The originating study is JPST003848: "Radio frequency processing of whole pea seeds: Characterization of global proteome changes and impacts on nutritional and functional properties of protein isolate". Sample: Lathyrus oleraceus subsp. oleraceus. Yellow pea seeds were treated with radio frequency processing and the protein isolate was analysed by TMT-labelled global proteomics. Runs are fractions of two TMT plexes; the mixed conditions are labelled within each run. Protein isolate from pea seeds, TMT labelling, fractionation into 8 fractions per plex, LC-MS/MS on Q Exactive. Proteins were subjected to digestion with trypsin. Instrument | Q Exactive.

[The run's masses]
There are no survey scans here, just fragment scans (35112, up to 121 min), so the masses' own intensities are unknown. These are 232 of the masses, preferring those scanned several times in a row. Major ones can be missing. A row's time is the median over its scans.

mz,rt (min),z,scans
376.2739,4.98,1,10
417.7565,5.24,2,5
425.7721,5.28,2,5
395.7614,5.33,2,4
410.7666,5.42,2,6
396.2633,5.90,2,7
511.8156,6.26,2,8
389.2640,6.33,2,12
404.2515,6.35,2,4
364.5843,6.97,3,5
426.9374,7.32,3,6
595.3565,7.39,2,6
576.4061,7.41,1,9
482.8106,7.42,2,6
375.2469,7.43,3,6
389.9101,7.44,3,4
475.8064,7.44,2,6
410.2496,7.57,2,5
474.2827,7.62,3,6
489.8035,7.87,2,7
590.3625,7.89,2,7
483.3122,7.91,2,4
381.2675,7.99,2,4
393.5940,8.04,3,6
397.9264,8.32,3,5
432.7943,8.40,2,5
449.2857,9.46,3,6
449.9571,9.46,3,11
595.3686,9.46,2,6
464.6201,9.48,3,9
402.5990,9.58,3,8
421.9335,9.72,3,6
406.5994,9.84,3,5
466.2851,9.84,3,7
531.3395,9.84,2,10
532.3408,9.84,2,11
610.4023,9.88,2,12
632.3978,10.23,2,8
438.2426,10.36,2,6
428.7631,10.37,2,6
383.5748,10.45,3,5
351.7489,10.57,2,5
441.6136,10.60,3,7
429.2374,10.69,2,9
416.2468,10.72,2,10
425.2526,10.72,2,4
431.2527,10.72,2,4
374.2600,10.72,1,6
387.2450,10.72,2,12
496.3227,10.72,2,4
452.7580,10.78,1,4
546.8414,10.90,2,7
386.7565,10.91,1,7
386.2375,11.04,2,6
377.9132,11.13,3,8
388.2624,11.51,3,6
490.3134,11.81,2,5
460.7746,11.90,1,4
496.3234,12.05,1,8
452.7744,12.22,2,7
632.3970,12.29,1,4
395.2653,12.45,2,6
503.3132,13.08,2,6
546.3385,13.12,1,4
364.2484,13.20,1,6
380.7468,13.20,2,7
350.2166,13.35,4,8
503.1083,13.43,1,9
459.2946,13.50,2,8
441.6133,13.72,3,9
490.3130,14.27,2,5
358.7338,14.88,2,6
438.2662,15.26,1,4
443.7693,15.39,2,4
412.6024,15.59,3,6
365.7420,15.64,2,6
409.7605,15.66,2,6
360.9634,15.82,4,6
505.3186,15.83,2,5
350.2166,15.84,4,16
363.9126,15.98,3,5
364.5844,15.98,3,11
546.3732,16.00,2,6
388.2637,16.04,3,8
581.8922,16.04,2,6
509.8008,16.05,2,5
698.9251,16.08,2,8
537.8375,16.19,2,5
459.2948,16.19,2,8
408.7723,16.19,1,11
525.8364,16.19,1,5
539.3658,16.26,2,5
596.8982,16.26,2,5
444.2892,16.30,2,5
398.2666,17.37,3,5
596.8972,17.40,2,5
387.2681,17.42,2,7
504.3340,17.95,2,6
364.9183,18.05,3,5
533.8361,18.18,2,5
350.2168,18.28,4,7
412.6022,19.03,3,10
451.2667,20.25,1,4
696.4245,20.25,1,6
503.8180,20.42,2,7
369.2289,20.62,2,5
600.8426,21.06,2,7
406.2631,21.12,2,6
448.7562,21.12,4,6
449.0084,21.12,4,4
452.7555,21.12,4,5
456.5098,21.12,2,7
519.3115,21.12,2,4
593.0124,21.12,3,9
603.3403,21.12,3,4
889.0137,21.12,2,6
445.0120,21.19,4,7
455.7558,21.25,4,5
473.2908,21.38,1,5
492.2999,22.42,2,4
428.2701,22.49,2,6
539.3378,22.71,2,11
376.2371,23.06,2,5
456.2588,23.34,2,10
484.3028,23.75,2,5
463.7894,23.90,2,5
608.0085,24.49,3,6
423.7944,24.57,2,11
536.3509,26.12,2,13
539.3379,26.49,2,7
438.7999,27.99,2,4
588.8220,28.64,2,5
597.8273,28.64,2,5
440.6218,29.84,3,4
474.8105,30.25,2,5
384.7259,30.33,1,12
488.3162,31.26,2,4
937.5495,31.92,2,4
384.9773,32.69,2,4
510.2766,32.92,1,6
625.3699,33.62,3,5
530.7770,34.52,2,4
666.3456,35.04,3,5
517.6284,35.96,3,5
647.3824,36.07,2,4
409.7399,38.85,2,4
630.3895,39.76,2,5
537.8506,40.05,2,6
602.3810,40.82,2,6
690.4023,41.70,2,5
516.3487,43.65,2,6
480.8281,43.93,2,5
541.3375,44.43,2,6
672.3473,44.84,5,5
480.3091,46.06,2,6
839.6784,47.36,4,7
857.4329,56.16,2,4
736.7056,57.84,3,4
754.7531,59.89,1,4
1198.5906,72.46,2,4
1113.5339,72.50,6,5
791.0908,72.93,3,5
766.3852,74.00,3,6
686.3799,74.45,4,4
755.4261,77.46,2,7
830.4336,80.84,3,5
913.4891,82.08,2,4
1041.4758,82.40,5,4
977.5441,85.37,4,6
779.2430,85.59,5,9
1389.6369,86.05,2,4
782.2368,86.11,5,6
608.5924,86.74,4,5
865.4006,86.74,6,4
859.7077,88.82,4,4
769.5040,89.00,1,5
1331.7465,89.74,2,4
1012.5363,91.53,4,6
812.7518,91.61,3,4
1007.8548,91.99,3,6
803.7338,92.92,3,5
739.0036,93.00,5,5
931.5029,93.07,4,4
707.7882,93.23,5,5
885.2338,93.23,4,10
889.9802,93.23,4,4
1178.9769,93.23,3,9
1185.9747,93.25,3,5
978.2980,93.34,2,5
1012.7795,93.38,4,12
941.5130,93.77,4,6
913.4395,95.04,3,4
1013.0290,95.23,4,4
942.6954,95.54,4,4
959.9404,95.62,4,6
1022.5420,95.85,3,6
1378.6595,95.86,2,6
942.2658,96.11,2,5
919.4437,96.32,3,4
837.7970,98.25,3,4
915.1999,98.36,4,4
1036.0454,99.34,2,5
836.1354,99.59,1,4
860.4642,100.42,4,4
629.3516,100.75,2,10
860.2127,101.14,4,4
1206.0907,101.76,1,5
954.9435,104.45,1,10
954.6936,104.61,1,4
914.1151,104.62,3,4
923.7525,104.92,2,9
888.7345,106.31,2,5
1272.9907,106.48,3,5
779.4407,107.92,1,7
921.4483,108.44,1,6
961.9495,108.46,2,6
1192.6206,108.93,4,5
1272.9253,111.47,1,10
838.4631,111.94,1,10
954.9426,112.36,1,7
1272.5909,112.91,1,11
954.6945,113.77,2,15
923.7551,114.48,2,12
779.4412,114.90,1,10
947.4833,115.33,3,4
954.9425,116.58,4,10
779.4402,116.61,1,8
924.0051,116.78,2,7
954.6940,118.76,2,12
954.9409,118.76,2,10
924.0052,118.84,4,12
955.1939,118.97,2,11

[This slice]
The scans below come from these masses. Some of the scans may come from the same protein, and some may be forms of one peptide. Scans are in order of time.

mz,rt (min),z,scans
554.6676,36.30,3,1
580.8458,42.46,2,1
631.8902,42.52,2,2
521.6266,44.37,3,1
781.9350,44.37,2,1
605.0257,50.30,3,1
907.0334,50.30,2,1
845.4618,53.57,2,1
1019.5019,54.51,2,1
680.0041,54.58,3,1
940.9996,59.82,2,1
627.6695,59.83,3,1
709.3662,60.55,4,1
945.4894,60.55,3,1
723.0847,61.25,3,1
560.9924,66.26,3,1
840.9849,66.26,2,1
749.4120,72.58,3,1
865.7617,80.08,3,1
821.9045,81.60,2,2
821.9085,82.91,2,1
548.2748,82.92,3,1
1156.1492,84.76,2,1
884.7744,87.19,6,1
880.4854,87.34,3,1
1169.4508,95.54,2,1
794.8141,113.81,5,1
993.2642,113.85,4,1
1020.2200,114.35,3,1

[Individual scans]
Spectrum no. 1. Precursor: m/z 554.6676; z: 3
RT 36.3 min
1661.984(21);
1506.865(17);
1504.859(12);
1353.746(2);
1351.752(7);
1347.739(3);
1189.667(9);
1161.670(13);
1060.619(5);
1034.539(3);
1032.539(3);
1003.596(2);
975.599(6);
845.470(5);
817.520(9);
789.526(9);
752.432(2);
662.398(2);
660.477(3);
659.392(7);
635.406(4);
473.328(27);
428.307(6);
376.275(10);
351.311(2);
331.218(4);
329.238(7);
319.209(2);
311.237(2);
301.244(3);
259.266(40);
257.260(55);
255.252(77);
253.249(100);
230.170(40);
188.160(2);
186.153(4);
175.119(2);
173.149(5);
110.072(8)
Rank 1: [TMT6plex]-TK[TMT6plex]EWGEPK[TMT6plex]
Chance of being right: 0.99
Labelled peaks:
230.170	whole tag
473.328	y2
1661.984	parent
1161.670	a6
376.275	y1
817.520	b3
1189.667	b6
789.526	a3
659.392	y4
975.599	a4
845.470	y5
1060.619	b5
331.218	b1
660.477	a2
1003.596	b4

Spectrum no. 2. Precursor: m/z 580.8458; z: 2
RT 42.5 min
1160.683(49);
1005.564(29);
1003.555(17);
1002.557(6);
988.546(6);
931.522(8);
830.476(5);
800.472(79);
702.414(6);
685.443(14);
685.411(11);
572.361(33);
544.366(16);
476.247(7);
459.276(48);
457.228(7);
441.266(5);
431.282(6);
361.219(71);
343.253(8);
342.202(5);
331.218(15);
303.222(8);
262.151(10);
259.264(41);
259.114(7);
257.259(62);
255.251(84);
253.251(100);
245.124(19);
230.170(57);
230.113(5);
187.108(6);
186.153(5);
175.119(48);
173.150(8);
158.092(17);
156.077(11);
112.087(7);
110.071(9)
Rank 1: [TMT6plex]-TQILDVSR
Chance of being right: 0.99
Labelled peaks:
800.472	b5
361.219	y3
230.170	whole tag
1160.683	parent
459.276	b2
175.119	y1
572.361	b3
245.124	y2-NH3
158.092	y1-NH3
544.366	a3
331.218	b1
685.443	b4
262.151	y2
303.222	a1
112.087	immonium R-NH3
476.247	y4
431.282	a2
187.108	internal-VS
702.414	y6
441.266	b2-H2O
830.476	y7
342.202	internal-ILD
230.113	y4-NH3++

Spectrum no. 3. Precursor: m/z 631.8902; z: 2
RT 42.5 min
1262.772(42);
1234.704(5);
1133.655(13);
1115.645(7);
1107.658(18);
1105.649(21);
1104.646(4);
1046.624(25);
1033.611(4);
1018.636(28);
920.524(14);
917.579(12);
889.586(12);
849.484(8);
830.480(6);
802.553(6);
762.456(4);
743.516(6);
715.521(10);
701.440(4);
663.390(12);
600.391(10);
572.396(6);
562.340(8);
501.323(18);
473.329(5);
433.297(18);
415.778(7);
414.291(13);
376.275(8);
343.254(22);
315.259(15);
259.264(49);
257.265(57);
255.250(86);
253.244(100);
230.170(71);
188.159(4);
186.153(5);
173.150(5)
Rank 1: [TMT6plex]-LASVTEGK[TMT6plex]
Chance of being right: 0.99
Labelled peaks:
230.170	whole tag
1262.772	parent
343.254	b1
501.323	b3
433.297	y2
315.259	a1
920.524	y7
414.291	b2
663.390	y4
600.391	b4
562.340	y3
849.484	y6
376.275	y1
572.396	a4
830.480	b6
473.329	a3
701.440	b5
762.456	y5

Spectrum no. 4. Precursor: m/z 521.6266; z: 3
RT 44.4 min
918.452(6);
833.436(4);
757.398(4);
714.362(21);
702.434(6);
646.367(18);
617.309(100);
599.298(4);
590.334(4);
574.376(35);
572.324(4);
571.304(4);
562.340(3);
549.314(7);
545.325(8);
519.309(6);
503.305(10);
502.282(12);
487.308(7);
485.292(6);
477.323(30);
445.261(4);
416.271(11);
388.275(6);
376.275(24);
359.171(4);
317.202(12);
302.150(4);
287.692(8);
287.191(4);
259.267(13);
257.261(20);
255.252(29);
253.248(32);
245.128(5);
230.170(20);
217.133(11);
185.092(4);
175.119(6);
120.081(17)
Rank 1: [TMT6plex]-GTGGDPFGAPTK[TMT6plex]
Chance of being right: 0.99
Labelled peaks:
617.309	b5
574.376	y3
477.323	y2
376.275	y1
714.362	b6
230.170	whole tag
120.081	immonium F
502.282	b4
217.133	internal-PF-CO
287.692	y3++
918.452	b8
702.434	y5
245.128	internal-PF
599.298	b5-H2O
302.150	internal-PFG
445.261	b3
287.191	b1

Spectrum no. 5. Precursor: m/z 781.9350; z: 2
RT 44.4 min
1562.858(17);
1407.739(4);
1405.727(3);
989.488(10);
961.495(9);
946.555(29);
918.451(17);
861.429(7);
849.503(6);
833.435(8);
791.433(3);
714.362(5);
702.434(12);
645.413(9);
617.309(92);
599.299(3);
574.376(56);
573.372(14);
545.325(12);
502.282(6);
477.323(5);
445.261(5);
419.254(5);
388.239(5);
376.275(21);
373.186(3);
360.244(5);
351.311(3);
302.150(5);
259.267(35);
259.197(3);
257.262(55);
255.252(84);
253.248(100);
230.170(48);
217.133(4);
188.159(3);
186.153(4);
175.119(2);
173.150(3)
The same neutral mass as scan 4, in a different charge state and at about the same time. The peaks in common include that scan's b4, b5, b6, b8, y1, y2, y3 and y5.
Rank 1: [TMT6plex]-GTGGDPFGAPTK[TMT6plex]
Chance of being right: 0.99
Labelled peaks:
617.309	b5
574.376	y3
230.170	whole tag
946.555	y7
376.275	y1
1562.858	parent
918.451	b8
702.434	y5
989.488	b9
961.495	a9
645.413	y4
833.435	a7
861.429	b7
502.282	b4
849.503	y6
445.261	b3
477.323	y2
302.150	internal-PFG
360.244	a2
714.362	b6
388.239	b2
599.299	b5-H2O
259.197	a1
373.186	internal-PFGA

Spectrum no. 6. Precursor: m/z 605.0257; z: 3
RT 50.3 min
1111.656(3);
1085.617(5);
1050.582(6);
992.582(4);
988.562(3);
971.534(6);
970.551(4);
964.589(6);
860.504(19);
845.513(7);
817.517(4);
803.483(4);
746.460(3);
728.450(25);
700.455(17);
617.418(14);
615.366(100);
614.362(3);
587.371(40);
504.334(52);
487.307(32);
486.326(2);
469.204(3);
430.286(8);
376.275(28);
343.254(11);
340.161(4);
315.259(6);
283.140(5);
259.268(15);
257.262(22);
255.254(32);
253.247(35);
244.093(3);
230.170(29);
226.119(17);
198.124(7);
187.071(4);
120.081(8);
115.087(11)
Rank 1: [TMT6plex]-LSGQIPQGGELQK[TMT6plex]
Chance of being right: 0.99
Labelled peaks:
615.366	b4
504.334	y2
587.371	a4
487.307	b3
230.170	whole tag
376.275	y1
728.450	b5
860.504	y6
226.119	internal-PQ
700.455	a5
617.418	y3
343.254	b1
430.286	b2
198.124	internal-PQ-CO
315.259	a1
971.534	y7-NH3
1050.582	b9-NH3
283.140	internal-PQG
1085.617	y8
803.483	y5
970.551	y7-H2O
340.161	internal-PQGG
187.071	internal-GE
244.093	internal-GGE
746.460	y4
988.562	y7
469.204	internal-PQGGE
486.326	y2-H2O

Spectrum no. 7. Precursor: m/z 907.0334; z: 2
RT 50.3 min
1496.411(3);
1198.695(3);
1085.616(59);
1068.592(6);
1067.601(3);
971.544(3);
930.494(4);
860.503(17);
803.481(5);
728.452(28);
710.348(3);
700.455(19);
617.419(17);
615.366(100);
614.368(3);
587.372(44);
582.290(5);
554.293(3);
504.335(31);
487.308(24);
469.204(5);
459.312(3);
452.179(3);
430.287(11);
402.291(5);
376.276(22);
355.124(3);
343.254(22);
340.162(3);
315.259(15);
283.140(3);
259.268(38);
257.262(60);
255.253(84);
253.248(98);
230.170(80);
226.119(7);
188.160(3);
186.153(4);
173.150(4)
Same neutral mass as scan 6, at another charge and at about the same time. Recurring here: that scan's b4, b5, y1, y2, y3, y5, y6 and y8.
Rank 1: [TMT6plex]-LSGQIPQGGELQK[TMT6plex]
Chance of being right: 0.99
Labelled peaks:
615.366	b4
230.170	whole tag
1085.616	y8
587.372	a4
504.335	y2
728.452	b5
487.308	b3
376.276	y1
343.254	b1
700.455	a5
860.503	y6
617.419	y3
315.259	a1
430.287	b2
226.119	internal-PQ
1068.592	y8-NH3
582.290	internal-PQGGEL
469.204	internal-PQGGE
402.291	a2
803.481	y5
459.312	a3
1067.601	b9
340.162	internal-PQGG
283.140	internal-PQG
1198.695	y9
971.544	y7-NH3

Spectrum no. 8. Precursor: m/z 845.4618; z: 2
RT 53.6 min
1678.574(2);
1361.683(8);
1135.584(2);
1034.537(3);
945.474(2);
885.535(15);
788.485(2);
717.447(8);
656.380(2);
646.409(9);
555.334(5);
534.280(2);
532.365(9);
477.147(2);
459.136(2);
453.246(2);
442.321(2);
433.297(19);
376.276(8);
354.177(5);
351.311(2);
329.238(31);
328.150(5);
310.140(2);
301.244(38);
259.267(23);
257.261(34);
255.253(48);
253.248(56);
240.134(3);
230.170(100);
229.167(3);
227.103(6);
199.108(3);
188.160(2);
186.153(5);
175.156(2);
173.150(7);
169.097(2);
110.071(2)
Rank 1: [+229.1629]-VPETC[+45.9877]PAANVGK[+229.1629]
Chance of being right: 0.90
Labelled peaks:
230.170	whole tag
301.244	a1
329.238	b1
433.297	y2
885.535	y7
532.365	y3
646.409	y4
1361.683	y11
717.447	y5
376.276	y1
354.177	internal-PAAN
555.334	b3
328.150	internal-PET
240.134	internal-PAA
1034.537	y8
477.147	internal-PETC[+45.9877]
656.380	b4
453.246	internal-PAANV
310.140	internal-PET-H2O
1135.584	y9
788.485	y6

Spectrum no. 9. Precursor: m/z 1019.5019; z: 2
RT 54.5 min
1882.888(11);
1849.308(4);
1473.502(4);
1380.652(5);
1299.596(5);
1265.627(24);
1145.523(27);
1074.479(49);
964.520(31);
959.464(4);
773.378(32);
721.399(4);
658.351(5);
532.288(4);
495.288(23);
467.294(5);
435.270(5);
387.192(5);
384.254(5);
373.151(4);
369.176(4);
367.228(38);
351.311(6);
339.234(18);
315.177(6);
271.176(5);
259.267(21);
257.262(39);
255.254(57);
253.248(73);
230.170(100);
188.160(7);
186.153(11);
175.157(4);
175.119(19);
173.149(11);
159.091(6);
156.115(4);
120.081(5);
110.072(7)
Rank 1: [TMT6plex]-HQYDWDAATTANFLR
Chance of being right: 0.99
Labelled peaks:
230.170	whole tag
1074.479	b6
367.228	b1
773.378	b4
964.520	y9
1145.523	b7
1265.627	y11
495.288	b2
175.119	y1
339.234	a1
110.072	immonium H
159.091	immonium W
1299.596	b9-H2O
271.176	y2-NH3
467.294	a2
120.081	immonium F
435.270	y3
658.351	b3
1380.652	y12
532.288	y4-NH3
959.464	b5
721.399	y6
373.151	internal-WDA

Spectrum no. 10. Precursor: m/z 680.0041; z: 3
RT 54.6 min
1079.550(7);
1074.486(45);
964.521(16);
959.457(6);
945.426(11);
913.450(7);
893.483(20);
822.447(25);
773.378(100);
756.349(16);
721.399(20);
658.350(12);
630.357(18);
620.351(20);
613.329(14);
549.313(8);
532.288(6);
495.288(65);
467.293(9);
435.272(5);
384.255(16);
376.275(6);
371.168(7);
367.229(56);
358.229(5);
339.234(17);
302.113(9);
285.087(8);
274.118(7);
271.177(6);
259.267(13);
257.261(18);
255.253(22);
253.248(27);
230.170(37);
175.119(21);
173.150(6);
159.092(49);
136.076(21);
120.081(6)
The same neutral mass as scan 9, at another charge and at about the same time. The peaks in common include that scan's b3, b4, b5, b6, y1, y3, y6 and y9.
Rank 1: [TMT6plex]-HQYDWDAATTANFLR
Chance of being right: 0.99
Labelled peaks:
773.378	b4
495.288	b2
367.229	b1
159.092	immonium W
1074.486	b6
230.170	whole tag
822.447	y7
136.076	immonium Y
175.119	y1
893.483	y8
721.399	y6
620.351	y5
630.357	a3
339.234	a1
756.349	b4-NH3
964.521	y9
658.350	b3
467.293	a2
302.113	internal-DW
549.313	y4
274.118	internal-DW-CO
1079.550	y10
959.457	b5
271.177	y2-NH3
120.081	immonium F
532.288	y4-NH3
435.272	y3

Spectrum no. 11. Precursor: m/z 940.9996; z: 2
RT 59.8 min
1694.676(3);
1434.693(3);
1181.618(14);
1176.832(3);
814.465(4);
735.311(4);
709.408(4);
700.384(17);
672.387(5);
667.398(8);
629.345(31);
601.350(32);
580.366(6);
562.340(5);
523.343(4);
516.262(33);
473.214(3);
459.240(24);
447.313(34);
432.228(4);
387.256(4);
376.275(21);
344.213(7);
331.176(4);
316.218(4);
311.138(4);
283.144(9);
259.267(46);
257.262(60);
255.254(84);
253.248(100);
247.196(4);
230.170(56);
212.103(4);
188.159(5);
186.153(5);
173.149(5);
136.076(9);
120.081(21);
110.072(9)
Rank 1: [TMT6plex]-NDGIAPGGFNFDAK[TMT6plex]
Chance of being right: 0.99
Labelled peaks:
230.170	whole tag
447.313	y2
516.262	b3
601.350	a4
629.345	b4
459.240	b2
376.275	y1
120.081	immonium F
700.384	b5
1181.618	y9
344.213	b1
562.340	y3
672.387	a5
316.218	a1
709.408	y4
212.103	internal-PGG
473.214	internal-PGGFN
1434.693	b12

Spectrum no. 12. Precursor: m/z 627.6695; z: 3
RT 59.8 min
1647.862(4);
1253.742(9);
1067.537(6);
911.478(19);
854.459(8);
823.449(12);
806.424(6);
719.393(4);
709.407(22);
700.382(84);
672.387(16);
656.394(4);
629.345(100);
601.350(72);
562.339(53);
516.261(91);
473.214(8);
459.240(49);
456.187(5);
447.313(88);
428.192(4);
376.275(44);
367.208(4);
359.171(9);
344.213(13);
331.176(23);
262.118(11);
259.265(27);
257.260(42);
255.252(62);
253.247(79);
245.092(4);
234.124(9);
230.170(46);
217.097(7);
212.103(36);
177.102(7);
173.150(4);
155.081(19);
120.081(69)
Same neutral mass as scan 11, at another charge and at about the same time. Recurring here: that scan's b2, b3, b4, b5, y1, y2, y3 and y4.
Rank 1: [TMT6plex]-NDGIAPGGFNFDAK[TMT6plex]
Chance of being right: 0.99
Labelled peaks:
629.345	b4
516.261	b3
447.313	y2
700.382	b5
601.350	a4
120.081	immonium F
562.339	y3
459.240	b2
230.170	whole tag
376.275	y1
212.103	internal-PGG
709.407	y4
911.478	b8
155.081	internal-PG
672.387	a5
344.213	b1
823.449	y5
262.118	internal-FN
359.171	internal-PGGF
234.124	internal-FN-CO
854.459	b7
473.214	internal-PGGFN
806.424	y5-NH3
1067.537	y8-NH3

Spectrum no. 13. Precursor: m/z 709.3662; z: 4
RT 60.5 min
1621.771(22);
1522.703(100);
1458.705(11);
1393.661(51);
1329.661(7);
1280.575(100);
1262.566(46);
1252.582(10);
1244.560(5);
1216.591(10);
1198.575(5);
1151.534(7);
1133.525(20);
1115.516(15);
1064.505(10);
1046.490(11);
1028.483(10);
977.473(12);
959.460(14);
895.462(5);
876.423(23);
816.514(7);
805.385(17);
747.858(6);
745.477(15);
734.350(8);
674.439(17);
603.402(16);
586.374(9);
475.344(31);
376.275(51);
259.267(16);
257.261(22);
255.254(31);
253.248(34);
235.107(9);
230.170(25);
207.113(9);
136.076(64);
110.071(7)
Rank 1: [TMT6plex]-YM[Oxidation]HGAATSSELEVYAYAAAQVK[TMT6plex]
Chance of being right: 0.99
Labelled peaks:
1522.703	b12
1280.575	b10
136.076	immonium Y
376.275	y1
1393.661	b11
1262.566	b10-H2O
475.344	y2
230.170	whole tag
876.423	b6
1621.771	b13
1133.525	b9-H2O
674.439	y4
805.385	b5
603.402	y3
745.477	y5
959.460	b7-H2O
977.473	b7
1046.490	b8-H2O
1458.705	b12-CH4SO
1252.582	a10
1064.505	b8
235.107	internal-YA
207.113	internal-YA-CO
586.374	y3-NH3
734.350	b4
1151.534	b9
110.071	immonium H
816.514	y6
1329.661	b11-CH4SO

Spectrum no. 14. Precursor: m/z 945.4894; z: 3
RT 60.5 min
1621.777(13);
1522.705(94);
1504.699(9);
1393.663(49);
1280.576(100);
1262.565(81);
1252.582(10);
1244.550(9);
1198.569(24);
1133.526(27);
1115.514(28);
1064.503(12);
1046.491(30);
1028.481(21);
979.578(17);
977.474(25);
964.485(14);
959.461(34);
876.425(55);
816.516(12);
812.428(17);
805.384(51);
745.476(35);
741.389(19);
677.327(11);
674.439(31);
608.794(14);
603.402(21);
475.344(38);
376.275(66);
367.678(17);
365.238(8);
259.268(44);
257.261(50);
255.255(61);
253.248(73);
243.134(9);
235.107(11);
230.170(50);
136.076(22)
Same neutral mass as scan 13, in a different charge state and at about the same time. Recurring here: that scan's b12, b13, y1, y2, y3, y4, y5 and y6.
Rank 1: [TMT6plex]-YM[Oxidation]HGAATSSELEVYAYAAAQVK[TMT6plex]
Chance of being right: 0.99
Labelled peaks:
1280.576	b10
1522.705	b12
1262.565	b10-H2O
376.275	y1
876.425	b6
805.384	b5
230.170	whole tag
1393.663	b11
475.344	y2
745.476	y5
959.461	b7-H2O
674.439	y4
1046.491	b8-H2O
1133.526	b9-H2O
977.474	b7
136.076	immonium Y
603.402	y3
741.389	b5-CH4SO
812.428	b6-CH4SO
979.578	y7
367.678	b4++
1621.777	b13
816.516	y6
1064.503	b8
677.327	b3
235.107	internal-YA
1252.582	a10
243.134	internal-EL
1504.699	b12-H2O
365.238	a1

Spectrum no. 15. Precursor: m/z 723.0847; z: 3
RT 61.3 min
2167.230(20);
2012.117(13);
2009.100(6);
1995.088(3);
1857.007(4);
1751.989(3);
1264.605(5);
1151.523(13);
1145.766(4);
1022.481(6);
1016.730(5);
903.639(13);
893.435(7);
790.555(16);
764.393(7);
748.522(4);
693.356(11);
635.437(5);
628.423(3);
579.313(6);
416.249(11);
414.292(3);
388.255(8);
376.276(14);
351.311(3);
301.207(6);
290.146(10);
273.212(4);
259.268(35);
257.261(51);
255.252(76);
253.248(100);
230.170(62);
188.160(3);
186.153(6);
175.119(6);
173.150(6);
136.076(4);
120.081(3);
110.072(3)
Rank 1: [TMT6plex]-WYNAEEEILGK[TMT6plex]K[TMT6plex]
Chance of being right: 0.99
Labelled peaks:
230.170	whole tag
2167.230	parent
790.555	y3
376.276	y1
1151.523	b7
903.639	y4
693.356	b3
416.249	b1
388.255	a1
764.393	b4
893.435	b5
1022.481	b6
579.313	b2
1264.605	b8
1016.730	y5
1145.766	y6
136.076	immonium Y
1751.989	y11

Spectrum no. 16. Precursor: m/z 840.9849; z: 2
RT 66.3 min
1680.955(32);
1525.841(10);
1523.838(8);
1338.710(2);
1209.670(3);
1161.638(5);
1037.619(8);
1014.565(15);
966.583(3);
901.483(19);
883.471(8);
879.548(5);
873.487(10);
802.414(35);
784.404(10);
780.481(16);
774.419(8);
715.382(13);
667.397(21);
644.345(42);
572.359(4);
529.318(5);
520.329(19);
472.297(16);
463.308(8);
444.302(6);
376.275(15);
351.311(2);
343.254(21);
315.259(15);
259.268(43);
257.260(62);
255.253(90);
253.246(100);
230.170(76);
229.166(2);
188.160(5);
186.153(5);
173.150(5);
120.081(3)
Rank 1: [TMT6plex]-LEGDASVLFGSK[TMT6plex]
Chance of being right: 0.99
Labelled peaks:
230.170	whole tag
644.345	b4
802.414	b6
1680.955	parent
667.397	y4
343.254	b1
520.329	y3
901.483	b7
780.481	y5
472.297	b2
376.275	y1
1014.565	b8
315.259	a1
715.382	b5
784.404	b6-H2O
873.487	a7
463.308	y2
1037.619	y8
883.471	b7-H2O
774.419	a6
444.302	a2
879.548	y6
1161.638	b9
529.318	b3
966.583	y7
120.081	immonium F
1209.670	y10
1338.710	y11

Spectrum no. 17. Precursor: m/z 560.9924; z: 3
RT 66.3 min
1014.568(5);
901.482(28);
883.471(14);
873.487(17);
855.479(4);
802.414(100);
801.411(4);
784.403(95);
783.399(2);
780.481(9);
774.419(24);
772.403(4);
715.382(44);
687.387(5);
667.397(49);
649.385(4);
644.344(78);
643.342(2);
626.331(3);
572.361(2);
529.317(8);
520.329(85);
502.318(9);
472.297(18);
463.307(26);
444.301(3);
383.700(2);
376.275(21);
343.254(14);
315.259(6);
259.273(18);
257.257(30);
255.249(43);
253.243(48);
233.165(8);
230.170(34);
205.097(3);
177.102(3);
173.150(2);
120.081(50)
Same neutral mass as scan 16, in a different charge state and at about the same time. Recurring here: that scan's b6, b7, b8, y1, y2, y3, y4 and y5.
Rank 1: [TMT6plex]-LEGDASVLFGSK[TMT6plex]
Chance of being right: 0.99
Labelled peaks:
802.414	b6
784.403	b6-H2O
520.329	y3
644.344	b4
120.081	immonium F
667.397	y4
715.382	b5
230.170	whole tag
901.482	b7
463.307	y2
774.419	a6
376.275	y1
472.297	b2
873.487	a7
883.471	b7-H2O
343.254	b1
502.318	y3-H2O
780.481	y5
529.317	b3
315.259	a1
687.387	a5
1014.568	b8
649.385	y4-H2O
444.301	a2
205.097	internal-FG
177.102	internal-FG-CO
626.331	b4-H2O

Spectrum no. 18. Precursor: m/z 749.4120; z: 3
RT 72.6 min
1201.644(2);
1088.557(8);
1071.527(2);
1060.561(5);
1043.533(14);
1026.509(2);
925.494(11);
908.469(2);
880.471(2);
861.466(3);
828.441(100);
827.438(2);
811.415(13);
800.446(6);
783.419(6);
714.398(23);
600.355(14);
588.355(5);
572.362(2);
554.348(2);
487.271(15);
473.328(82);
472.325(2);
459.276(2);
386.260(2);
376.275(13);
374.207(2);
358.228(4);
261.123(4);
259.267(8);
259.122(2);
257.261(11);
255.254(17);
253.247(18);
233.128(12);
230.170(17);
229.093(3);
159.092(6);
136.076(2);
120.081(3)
Rank 1: [TMT6plex]-QELNNPYLLASWDPK[TMT6plex]
Chance of being right: 0.99
Labelled peaks:
828.441	b5
473.328	y2
714.398	b4
230.170	whole tag
487.271	b2
600.355	b3
811.415	b5-NH3
376.275	y1
233.128	internal-PY-CO
925.494	b6
1088.557	b7
800.446	a5
159.092	immonium W
588.355	y3
1060.561	a7
358.228	b1
261.123	internal-PY
229.093	internal-NN
861.466	y5
572.362	a3
459.276	a2
908.469	b6-NH3
1071.527	b7-NH3
136.076	immonium Y
374.207	internal-PYL
1201.644	b8

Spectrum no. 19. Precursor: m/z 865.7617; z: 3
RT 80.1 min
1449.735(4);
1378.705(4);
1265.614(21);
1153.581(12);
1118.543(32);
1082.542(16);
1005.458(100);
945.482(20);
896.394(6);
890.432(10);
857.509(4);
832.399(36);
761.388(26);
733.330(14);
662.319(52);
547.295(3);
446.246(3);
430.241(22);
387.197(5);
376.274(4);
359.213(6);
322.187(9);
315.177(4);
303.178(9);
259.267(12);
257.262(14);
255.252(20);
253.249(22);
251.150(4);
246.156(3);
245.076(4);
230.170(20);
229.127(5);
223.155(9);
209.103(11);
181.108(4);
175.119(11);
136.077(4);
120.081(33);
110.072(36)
Rank 1: [TMT6plex]-ESTDVEDLFIAHIVGM[Oxidation]DTMAR
Chance of being right: 0.70
Lower-ranked matches: [TMT6plex]-ESTDVEDLFIAHIVGMDTM[Oxidation]AR (0.30)
Labelled peaks for the leading candidate:
1005.458	b7
662.319	b4
832.399	y8-CH4SO
110.072	immonium H
120.081	immonium F
1118.543	b8
761.388	b5
1265.614	b9
945.482	y9-CH4SO
230.170	whole tag
1082.542	y10-CH4SO
733.330	y7-CH4SO
1153.581	y11-CH4SO
175.119	y1
209.103	internal-AH
890.432	b6
322.187	internal-IAH
223.155	internal-HI-CO
896.394	y8
359.213	b1
229.127	y2-NH3
245.076	internal-ED
251.150	internal-HI
1378.705	b10
1449.735	b11
181.108	internal-AH-CO
547.295	b3
446.246	b2
246.156	y2

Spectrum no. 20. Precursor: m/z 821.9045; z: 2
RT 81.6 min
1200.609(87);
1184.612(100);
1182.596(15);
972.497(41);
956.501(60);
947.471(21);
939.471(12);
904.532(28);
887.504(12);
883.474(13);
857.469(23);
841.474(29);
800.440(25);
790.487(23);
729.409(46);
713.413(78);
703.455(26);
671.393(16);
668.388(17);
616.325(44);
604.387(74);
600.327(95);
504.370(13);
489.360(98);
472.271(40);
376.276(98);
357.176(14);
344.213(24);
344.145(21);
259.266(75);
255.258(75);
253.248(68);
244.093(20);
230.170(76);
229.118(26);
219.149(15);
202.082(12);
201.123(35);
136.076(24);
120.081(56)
Rank 1: [TMT6plex]-QELAEM[Oxidation]IFQSAM
Chance of being right: 0.90
Labelled peaks:
230.170	whole tag
120.081	immonium F
800.440	b5
947.471	b6
671.393	b4
883.474	b6-CH4SO

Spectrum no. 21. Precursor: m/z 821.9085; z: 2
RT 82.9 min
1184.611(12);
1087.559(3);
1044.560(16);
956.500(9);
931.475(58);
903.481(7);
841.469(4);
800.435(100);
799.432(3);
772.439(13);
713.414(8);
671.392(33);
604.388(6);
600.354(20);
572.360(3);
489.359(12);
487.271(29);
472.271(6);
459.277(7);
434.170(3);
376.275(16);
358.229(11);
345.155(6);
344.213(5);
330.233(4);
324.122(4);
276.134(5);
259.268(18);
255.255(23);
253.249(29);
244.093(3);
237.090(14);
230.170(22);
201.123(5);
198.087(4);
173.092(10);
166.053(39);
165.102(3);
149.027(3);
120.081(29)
Rank 1: [TMT6plex]-QELAEMIFQSAM[Oxidation]
Chance of being right: 0.99
Labelled peaks:
800.435	b5
931.475	b6
166.053	y1
671.392	b4
487.271	b2
120.081	immonium F
230.170	whole tag
600.354	b3
1044.560	b7
237.090	y2
772.439	a5
358.229	b1
173.092	y2-CH4SO
459.277	a2
903.481	a6
276.134	internal-FQ
324.122	y3
330.233	a1
572.360	a3
434.170	y4-H2O

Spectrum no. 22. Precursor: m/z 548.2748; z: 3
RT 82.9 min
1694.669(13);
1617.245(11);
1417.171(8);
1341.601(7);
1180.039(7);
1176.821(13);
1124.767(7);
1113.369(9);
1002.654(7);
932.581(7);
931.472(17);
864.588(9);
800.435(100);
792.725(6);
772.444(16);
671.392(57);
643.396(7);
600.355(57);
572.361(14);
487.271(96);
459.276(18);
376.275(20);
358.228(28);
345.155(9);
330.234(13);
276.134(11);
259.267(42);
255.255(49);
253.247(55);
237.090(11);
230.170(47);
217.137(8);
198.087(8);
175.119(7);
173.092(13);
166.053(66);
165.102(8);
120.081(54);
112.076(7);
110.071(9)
Same neutral mass as scan 21, at another charge and at about the same time. Shared peaks include scan 21's b1, b2, b3, b4, b5, b6, y1 and y2.
Rank 1: [TMT6plex]-QELAEMIFQSAM[Oxidation]
Chance of being right: 0.99
Labelled peaks:
800.435	b5
487.271	b2
166.053	y1
600.355	b3
671.392	b4
120.081	immonium F
230.170	whole tag
358.228	b1
459.276	a2
931.472	b6
772.444	a5
572.361	a3
330.234	a1
173.092	y2-CH4SO
276.134	internal-FQ
237.090	y2
643.396	a4

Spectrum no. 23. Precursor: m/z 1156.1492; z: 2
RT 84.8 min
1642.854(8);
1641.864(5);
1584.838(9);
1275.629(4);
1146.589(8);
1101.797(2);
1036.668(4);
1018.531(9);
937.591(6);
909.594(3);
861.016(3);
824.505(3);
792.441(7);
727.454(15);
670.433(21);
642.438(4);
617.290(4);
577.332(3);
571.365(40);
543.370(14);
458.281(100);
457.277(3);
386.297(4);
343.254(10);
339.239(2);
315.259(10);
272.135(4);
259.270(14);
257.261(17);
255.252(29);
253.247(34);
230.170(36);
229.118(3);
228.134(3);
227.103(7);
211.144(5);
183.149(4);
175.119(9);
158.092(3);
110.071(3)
Rank 1: [TMT6plex]-LDLVGPIVEQPEYNLLNR
Chance of being right: 0.99
Labelled peaks:
458.281	b2
571.365	b3
230.170	whole tag
670.433	b4
727.454	b5
543.370	a3
343.254	b1
315.259	a1
1584.838	y13
1018.531	y8
175.119	y1
1146.589	y9
1642.854	y14 isotope
227.103	internal-PE
792.441	y6
937.591	b7
1641.864	y14
211.144	internal-PI
642.438	a4
183.149	internal-PI-CO
272.135	y2-NH3
1275.629	y10
1036.668	b8
617.290	internal-PEYNL
229.118	internal-DL
158.092	y1-NH3
824.505	b6
228.134	internal-NL
909.594	a7

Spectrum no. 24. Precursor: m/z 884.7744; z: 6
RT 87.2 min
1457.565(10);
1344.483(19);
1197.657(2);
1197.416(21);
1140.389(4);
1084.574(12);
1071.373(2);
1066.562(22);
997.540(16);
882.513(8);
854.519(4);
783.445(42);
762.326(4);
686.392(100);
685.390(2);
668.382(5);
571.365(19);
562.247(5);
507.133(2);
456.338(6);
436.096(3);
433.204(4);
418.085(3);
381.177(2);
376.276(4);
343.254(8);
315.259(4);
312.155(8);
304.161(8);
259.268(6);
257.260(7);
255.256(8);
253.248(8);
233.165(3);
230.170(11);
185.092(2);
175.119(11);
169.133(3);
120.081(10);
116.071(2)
Rank 1: unidentified

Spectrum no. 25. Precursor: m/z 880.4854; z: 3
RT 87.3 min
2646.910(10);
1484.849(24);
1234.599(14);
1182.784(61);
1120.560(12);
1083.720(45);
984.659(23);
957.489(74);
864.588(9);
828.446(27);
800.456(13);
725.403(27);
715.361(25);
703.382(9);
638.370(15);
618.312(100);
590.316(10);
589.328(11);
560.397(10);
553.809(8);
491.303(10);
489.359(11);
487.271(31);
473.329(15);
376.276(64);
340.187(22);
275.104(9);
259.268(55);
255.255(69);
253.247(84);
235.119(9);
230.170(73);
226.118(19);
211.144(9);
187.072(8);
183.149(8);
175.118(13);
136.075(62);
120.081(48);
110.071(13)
Rank 1: [TMT6plex]-GEAMPLEYNLVGLNAISFDK[TMT6plex]
Chance of being right: 0.90
Labelled peaks:
618.312	b4
957.489	b7
230.170	whole tag
376.276	y1
136.075	immonium Y
120.081	immonium F
487.271	b3
828.446	b6
725.403	y4
715.361	b5
340.187	internal-PLE
638.370	y3
1234.599	b9
800.456	a6
1120.560	b8
491.303	y2
590.316	a4
211.144	internal-PL
183.149	internal-PL-CO

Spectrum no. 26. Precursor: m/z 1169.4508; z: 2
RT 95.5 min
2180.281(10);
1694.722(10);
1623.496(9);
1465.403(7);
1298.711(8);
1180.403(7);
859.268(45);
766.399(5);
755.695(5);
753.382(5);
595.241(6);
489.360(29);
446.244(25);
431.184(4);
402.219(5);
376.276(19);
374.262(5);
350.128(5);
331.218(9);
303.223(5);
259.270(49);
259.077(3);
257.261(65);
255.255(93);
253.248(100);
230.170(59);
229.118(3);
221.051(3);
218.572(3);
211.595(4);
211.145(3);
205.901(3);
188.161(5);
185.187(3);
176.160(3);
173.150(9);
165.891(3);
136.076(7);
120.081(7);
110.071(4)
Rank 1: [+229.1629]-TDC[+45.9877]C[+45.9877]DWYC[+45.9877]VEC[+45.9877]DIK[+229.1629]
Chance of being right: 0.90
Labelled peaks:
230.170	whole tag
859.268	b5
489.360	y2
446.244	b2
376.276	y1
331.218	b1
136.076	immonium Y
595.241	b3
753.382	y4
303.223	a1

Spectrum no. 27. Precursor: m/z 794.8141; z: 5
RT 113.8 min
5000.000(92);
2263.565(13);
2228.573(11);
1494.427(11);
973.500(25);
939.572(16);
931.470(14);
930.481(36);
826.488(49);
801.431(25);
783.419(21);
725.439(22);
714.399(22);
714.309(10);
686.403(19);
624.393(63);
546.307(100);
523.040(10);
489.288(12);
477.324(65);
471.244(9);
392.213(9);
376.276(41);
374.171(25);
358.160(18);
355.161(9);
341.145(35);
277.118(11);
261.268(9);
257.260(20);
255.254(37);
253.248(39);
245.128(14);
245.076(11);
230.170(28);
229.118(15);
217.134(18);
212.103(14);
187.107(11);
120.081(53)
Rank 1: [TMT6plex]-TGTGPASEPNEPFELFADVDASVLDELLTTFTK[TMT6plex]
Chance of being right: 0.90
Labelled peaks:
546.307	b4
477.324	y2
624.393	y3
120.081	immonium F
826.488	y5
376.276	y1
930.481	b8
341.145	internal-EPN
230.170	whole tag
374.171	internal-EPF
801.431	b7
714.399	b6
725.439	y4
783.419	b7-H2O
686.403	a6
358.160	internal-LDE
217.134	internal-PF-CO
939.572	y6
229.118	internal-LD
245.128	internal-PF
212.103	internal-PN
489.288	b3
245.076	internal-DE
187.107	internal-SV
277.118	internal-FE
714.309	internal-PNEPFE
471.244	internal-LDEL

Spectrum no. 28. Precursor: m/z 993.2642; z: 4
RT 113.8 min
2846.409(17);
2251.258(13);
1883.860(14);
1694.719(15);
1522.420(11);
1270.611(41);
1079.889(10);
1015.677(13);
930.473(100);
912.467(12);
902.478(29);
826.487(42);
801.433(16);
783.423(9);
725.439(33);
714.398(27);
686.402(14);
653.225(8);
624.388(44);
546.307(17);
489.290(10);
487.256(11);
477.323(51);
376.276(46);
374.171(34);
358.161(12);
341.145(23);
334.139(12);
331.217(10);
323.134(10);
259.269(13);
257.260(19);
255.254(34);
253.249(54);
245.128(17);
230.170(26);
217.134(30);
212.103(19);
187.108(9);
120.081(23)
The same neutral mass as scan 27, in a different charge state and at about the same time. Shared peaks include that scan's b6, b7, b8, y1, y2, y3, y4 and y5.
Rank 1: [TMT6plex]-TGTGPASEPNEPFELFADVDASVLDELLTTFTK[TMT6plex]
Chance of being right: 0.90
Labelled peaks:
930.473	b8
477.323	y2
376.276	y1
624.388	y3
826.487	y5
1270.611	b11
374.171	internal-EPF
725.439	y4
217.134	internal-PF-CO
902.478	a8
714.398	b6
230.170	whole tag
120.081	immonium F
341.145	internal-EPN
212.103	internal-PN
245.128	internal-PF
546.307	b4
801.433	b7
686.402	a6
358.161	internal-LDE
334.139	internal-FAD
912.467	b8-H2O
487.256	internal-PFEL
323.134	internal-EPN-H2O
331.217	b1
489.290	b3
783.423	b7-H2O
187.108	internal-SV

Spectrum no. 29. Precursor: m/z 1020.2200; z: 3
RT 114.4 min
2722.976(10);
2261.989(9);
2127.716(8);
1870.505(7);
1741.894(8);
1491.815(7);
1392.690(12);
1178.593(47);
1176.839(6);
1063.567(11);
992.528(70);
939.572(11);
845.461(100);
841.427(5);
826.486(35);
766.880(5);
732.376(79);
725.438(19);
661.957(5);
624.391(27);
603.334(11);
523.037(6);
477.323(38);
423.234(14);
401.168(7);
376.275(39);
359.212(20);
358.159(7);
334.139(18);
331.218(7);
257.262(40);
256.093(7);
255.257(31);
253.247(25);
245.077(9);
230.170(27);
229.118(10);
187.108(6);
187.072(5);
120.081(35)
Relative to scan 28, this peptide measures about 911.39 Da lighter. The peaks in common include that scan's y1, y2, y3, y4 and y5. Moved by the same mass: that scan's b11 to 359.212 (b1 here).
Rank 1: [TMT6plex]-EPFELFADVDASVLDELLTTFTK[TMT6plex]
Chance of being right: 0.99
Labelled peaks:
845.461	b5
732.376	b4
992.528	b6
1178.593	b8
376.275	y1
477.323	y2
826.486	y5
120.081	immonium F
624.391	y3
230.170	whole tag
359.212	b1
725.438	y4
334.139	internal-FAD
1392.690	b10
603.334	b3
939.572	y6
1063.567	b7
229.118	internal-LD
245.077	internal-DE
358.159	internal-LDE
331.218	a1
401.168	internal-ADVD
187.108	internal-SV
187.072	internal-AD

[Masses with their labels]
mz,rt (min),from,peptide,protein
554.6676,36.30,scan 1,[TMT6plex]-TK[TMT6plex]EWGEPK[TMT6plex],Xylose isomerase (A0A9D4XA28)
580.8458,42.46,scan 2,[TMT6plex]-TQILDVSR,Leucine-rich repeat-containing N-terminal plant-type domain-containing protein (A0A9D5AYM3)
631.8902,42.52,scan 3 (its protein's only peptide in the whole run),[TMT6plex]-LASVTEGK[TMT6plex],Abscisic acid receptor pyl1 (A0A9D5BCH6) (rests on one peptide)
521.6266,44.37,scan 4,[TMT6plex]-GTGGDPFGAPTK[TMT6plex],Xylose isomerase (A0A9D4XA28)
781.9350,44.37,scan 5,[TMT6plex]-GTGGDPFGAPTK[TMT6plex],Xylose isomerase (A0A9D4XA28)
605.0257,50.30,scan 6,[TMT6plex]-LSGQIPQGGELQK[TMT6plex],Leucine-rich repeat-containing N-terminal plant-type domain-containing protein (A0A9D5AYM3)
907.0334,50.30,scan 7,[TMT6plex]-LSGQIPQGGELQK[TMT6plex],Leucine-rich repeat-containing N-terminal plant-type domain-containing protein (A0A9D5AYM3)
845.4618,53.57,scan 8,[+229.1629]-VPETC[+45.9877]PAANVGK[+229.1629],Xylose isomerase (A0A9D4XA28)
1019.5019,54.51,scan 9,[TMT6plex]-HQYDWDAATTANFLR,Xylose isomerase (A0A9D4XA28)
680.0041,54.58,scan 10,[TMT6plex]-HQYDWDAATTANFLR,Xylose isomerase (A0A9D4XA28)
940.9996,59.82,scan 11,[TMT6plex]-NDGIAPGGFNFDAK[TMT6plex],Xylose isomerase (A0A9D4XA28)
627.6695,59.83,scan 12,[TMT6plex]-NDGIAPGGFNFDAK[TMT6plex],Xylose isomerase (A0A9D4XA28)
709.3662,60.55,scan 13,[TMT6plex]-YM[Oxidation]HGAATSSELEVYAYAAAQVK[TMT6plex],Xylose isomerase (A0A9D4XA28)
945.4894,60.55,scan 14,[TMT6plex]-YM[Oxidation]HGAATSSELEVYAYAAAQVK[TMT6plex],Xylose isomerase (A0A9D4XA28)
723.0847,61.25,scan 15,[TMT6plex]-WYNAEEEILGK[TMT6plex]K[TMT6plex],Xylose isomerase (A0A9D4XA28)
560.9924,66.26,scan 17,[TMT6plex]-LEGDASVLFGSK[TMT6plex],Leucine-rich repeat-containing N-terminal plant-type domain-containing protein (A0A9D5AYM3)
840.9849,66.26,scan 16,[TMT6plex]-LEGDASVLFGSK[TMT6plex],Leucine-rich repeat-containing N-terminal plant-type domain-containing protein (A0A9D5AYM3)
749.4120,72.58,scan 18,[TMT6plex]-QELNNPYLLASWDPK[TMT6plex],Leucine-rich repeat-containing N-terminal plant-type domain-containing protein (A0A9D5AYM3)
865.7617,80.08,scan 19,[TMT6plex]-ESTDVEDLFIAHIVGM[Oxidation]DTMAR (site uncertain),Xylose isomerase (A0A9D4XA28)
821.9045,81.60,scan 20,[TMT6plex]-QELAEM[Oxidation]IFQSAM,Xylose isomerase (A0A9D4XA28)
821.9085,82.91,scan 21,[TMT6plex]-QELAEMIFQSAM[Oxidation],Xylose isomerase (A0A9D4XA28)
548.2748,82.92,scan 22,[TMT6plex]-QELAEMIFQSAM[Oxidation],Xylose isomerase (A0A9D4XA28)
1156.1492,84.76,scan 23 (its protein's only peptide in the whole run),[TMT6plex]-LDLVGPIVEQPEYNLLNR,Probable voltage-gated potassium channel subunit beta (A0A9D4W4P0) (rests on one peptide)
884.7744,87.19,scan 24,unlabelled,-
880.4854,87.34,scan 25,[TMT6plex]-GEAMPLEYNLVGLNAISFDK[TMT6plex],CAF17 C-terminal domain-containing protein (A0A9D5GW63)
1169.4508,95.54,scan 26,[+229.1629]-TDC[+45.9877]C[+45.9877]DWYC[+45.9877]VEC[+45.9877]DIK[+229.1629],Leucine-rich repeat-containing N-terminal plant-type domain-containing protein (A0A9D5AYM3)
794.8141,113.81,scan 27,[TMT6plex]-TGTGPASEPNEPFELFADVDASVLDELLTTFTK[TMT6plex],CAF17 C-terminal domain-containing protein (A0A9D5GW63)
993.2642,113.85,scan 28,[TMT6plex]-TGTGPASEPNEPFELFADVDASVLDELLTTFTK[TMT6plex],CAF17 C-terminal domain-containing protein (A0A9D5GW63)
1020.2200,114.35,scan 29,[TMT6plex]-EPFELFADVDASVLDELLTTFTK[TMT6plex],CAF17 C-terminal domain-containing protein (A0A9D5GW63)

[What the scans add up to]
- Scans 1, 4, 5, 8, 9, 10, 11, 12, 13, 14, 15, 19, 20, 21 and 22: 9 peptides of Xylose isomerase (KIW84_040385, A0A9D4XA28). These scans cover residues 25-36, 69-80, 97-108, 193-214, 284-298, 371-384, 388-408, 455-462 and 468-479 of its 479 residues.
- Scans 2, 6, 7, 16, 17, 18 and 26: 5 peptides of Leucine-rich repeat-containing N-terminal plant-type domain-containing protein (KIW84_032388, A0A9D5AYM3). These scans cover residues 62-90, 253-264, 267-274 and 325-337 of its 360 residues.
- Scans 25, 27, 28 and 29: 3 peptides of CAF17 C-terminal domain-containing protein (KIW84_012080, A0A9D5GW63). These scans cover residues 115-147 and 265-284 of its 398 residues.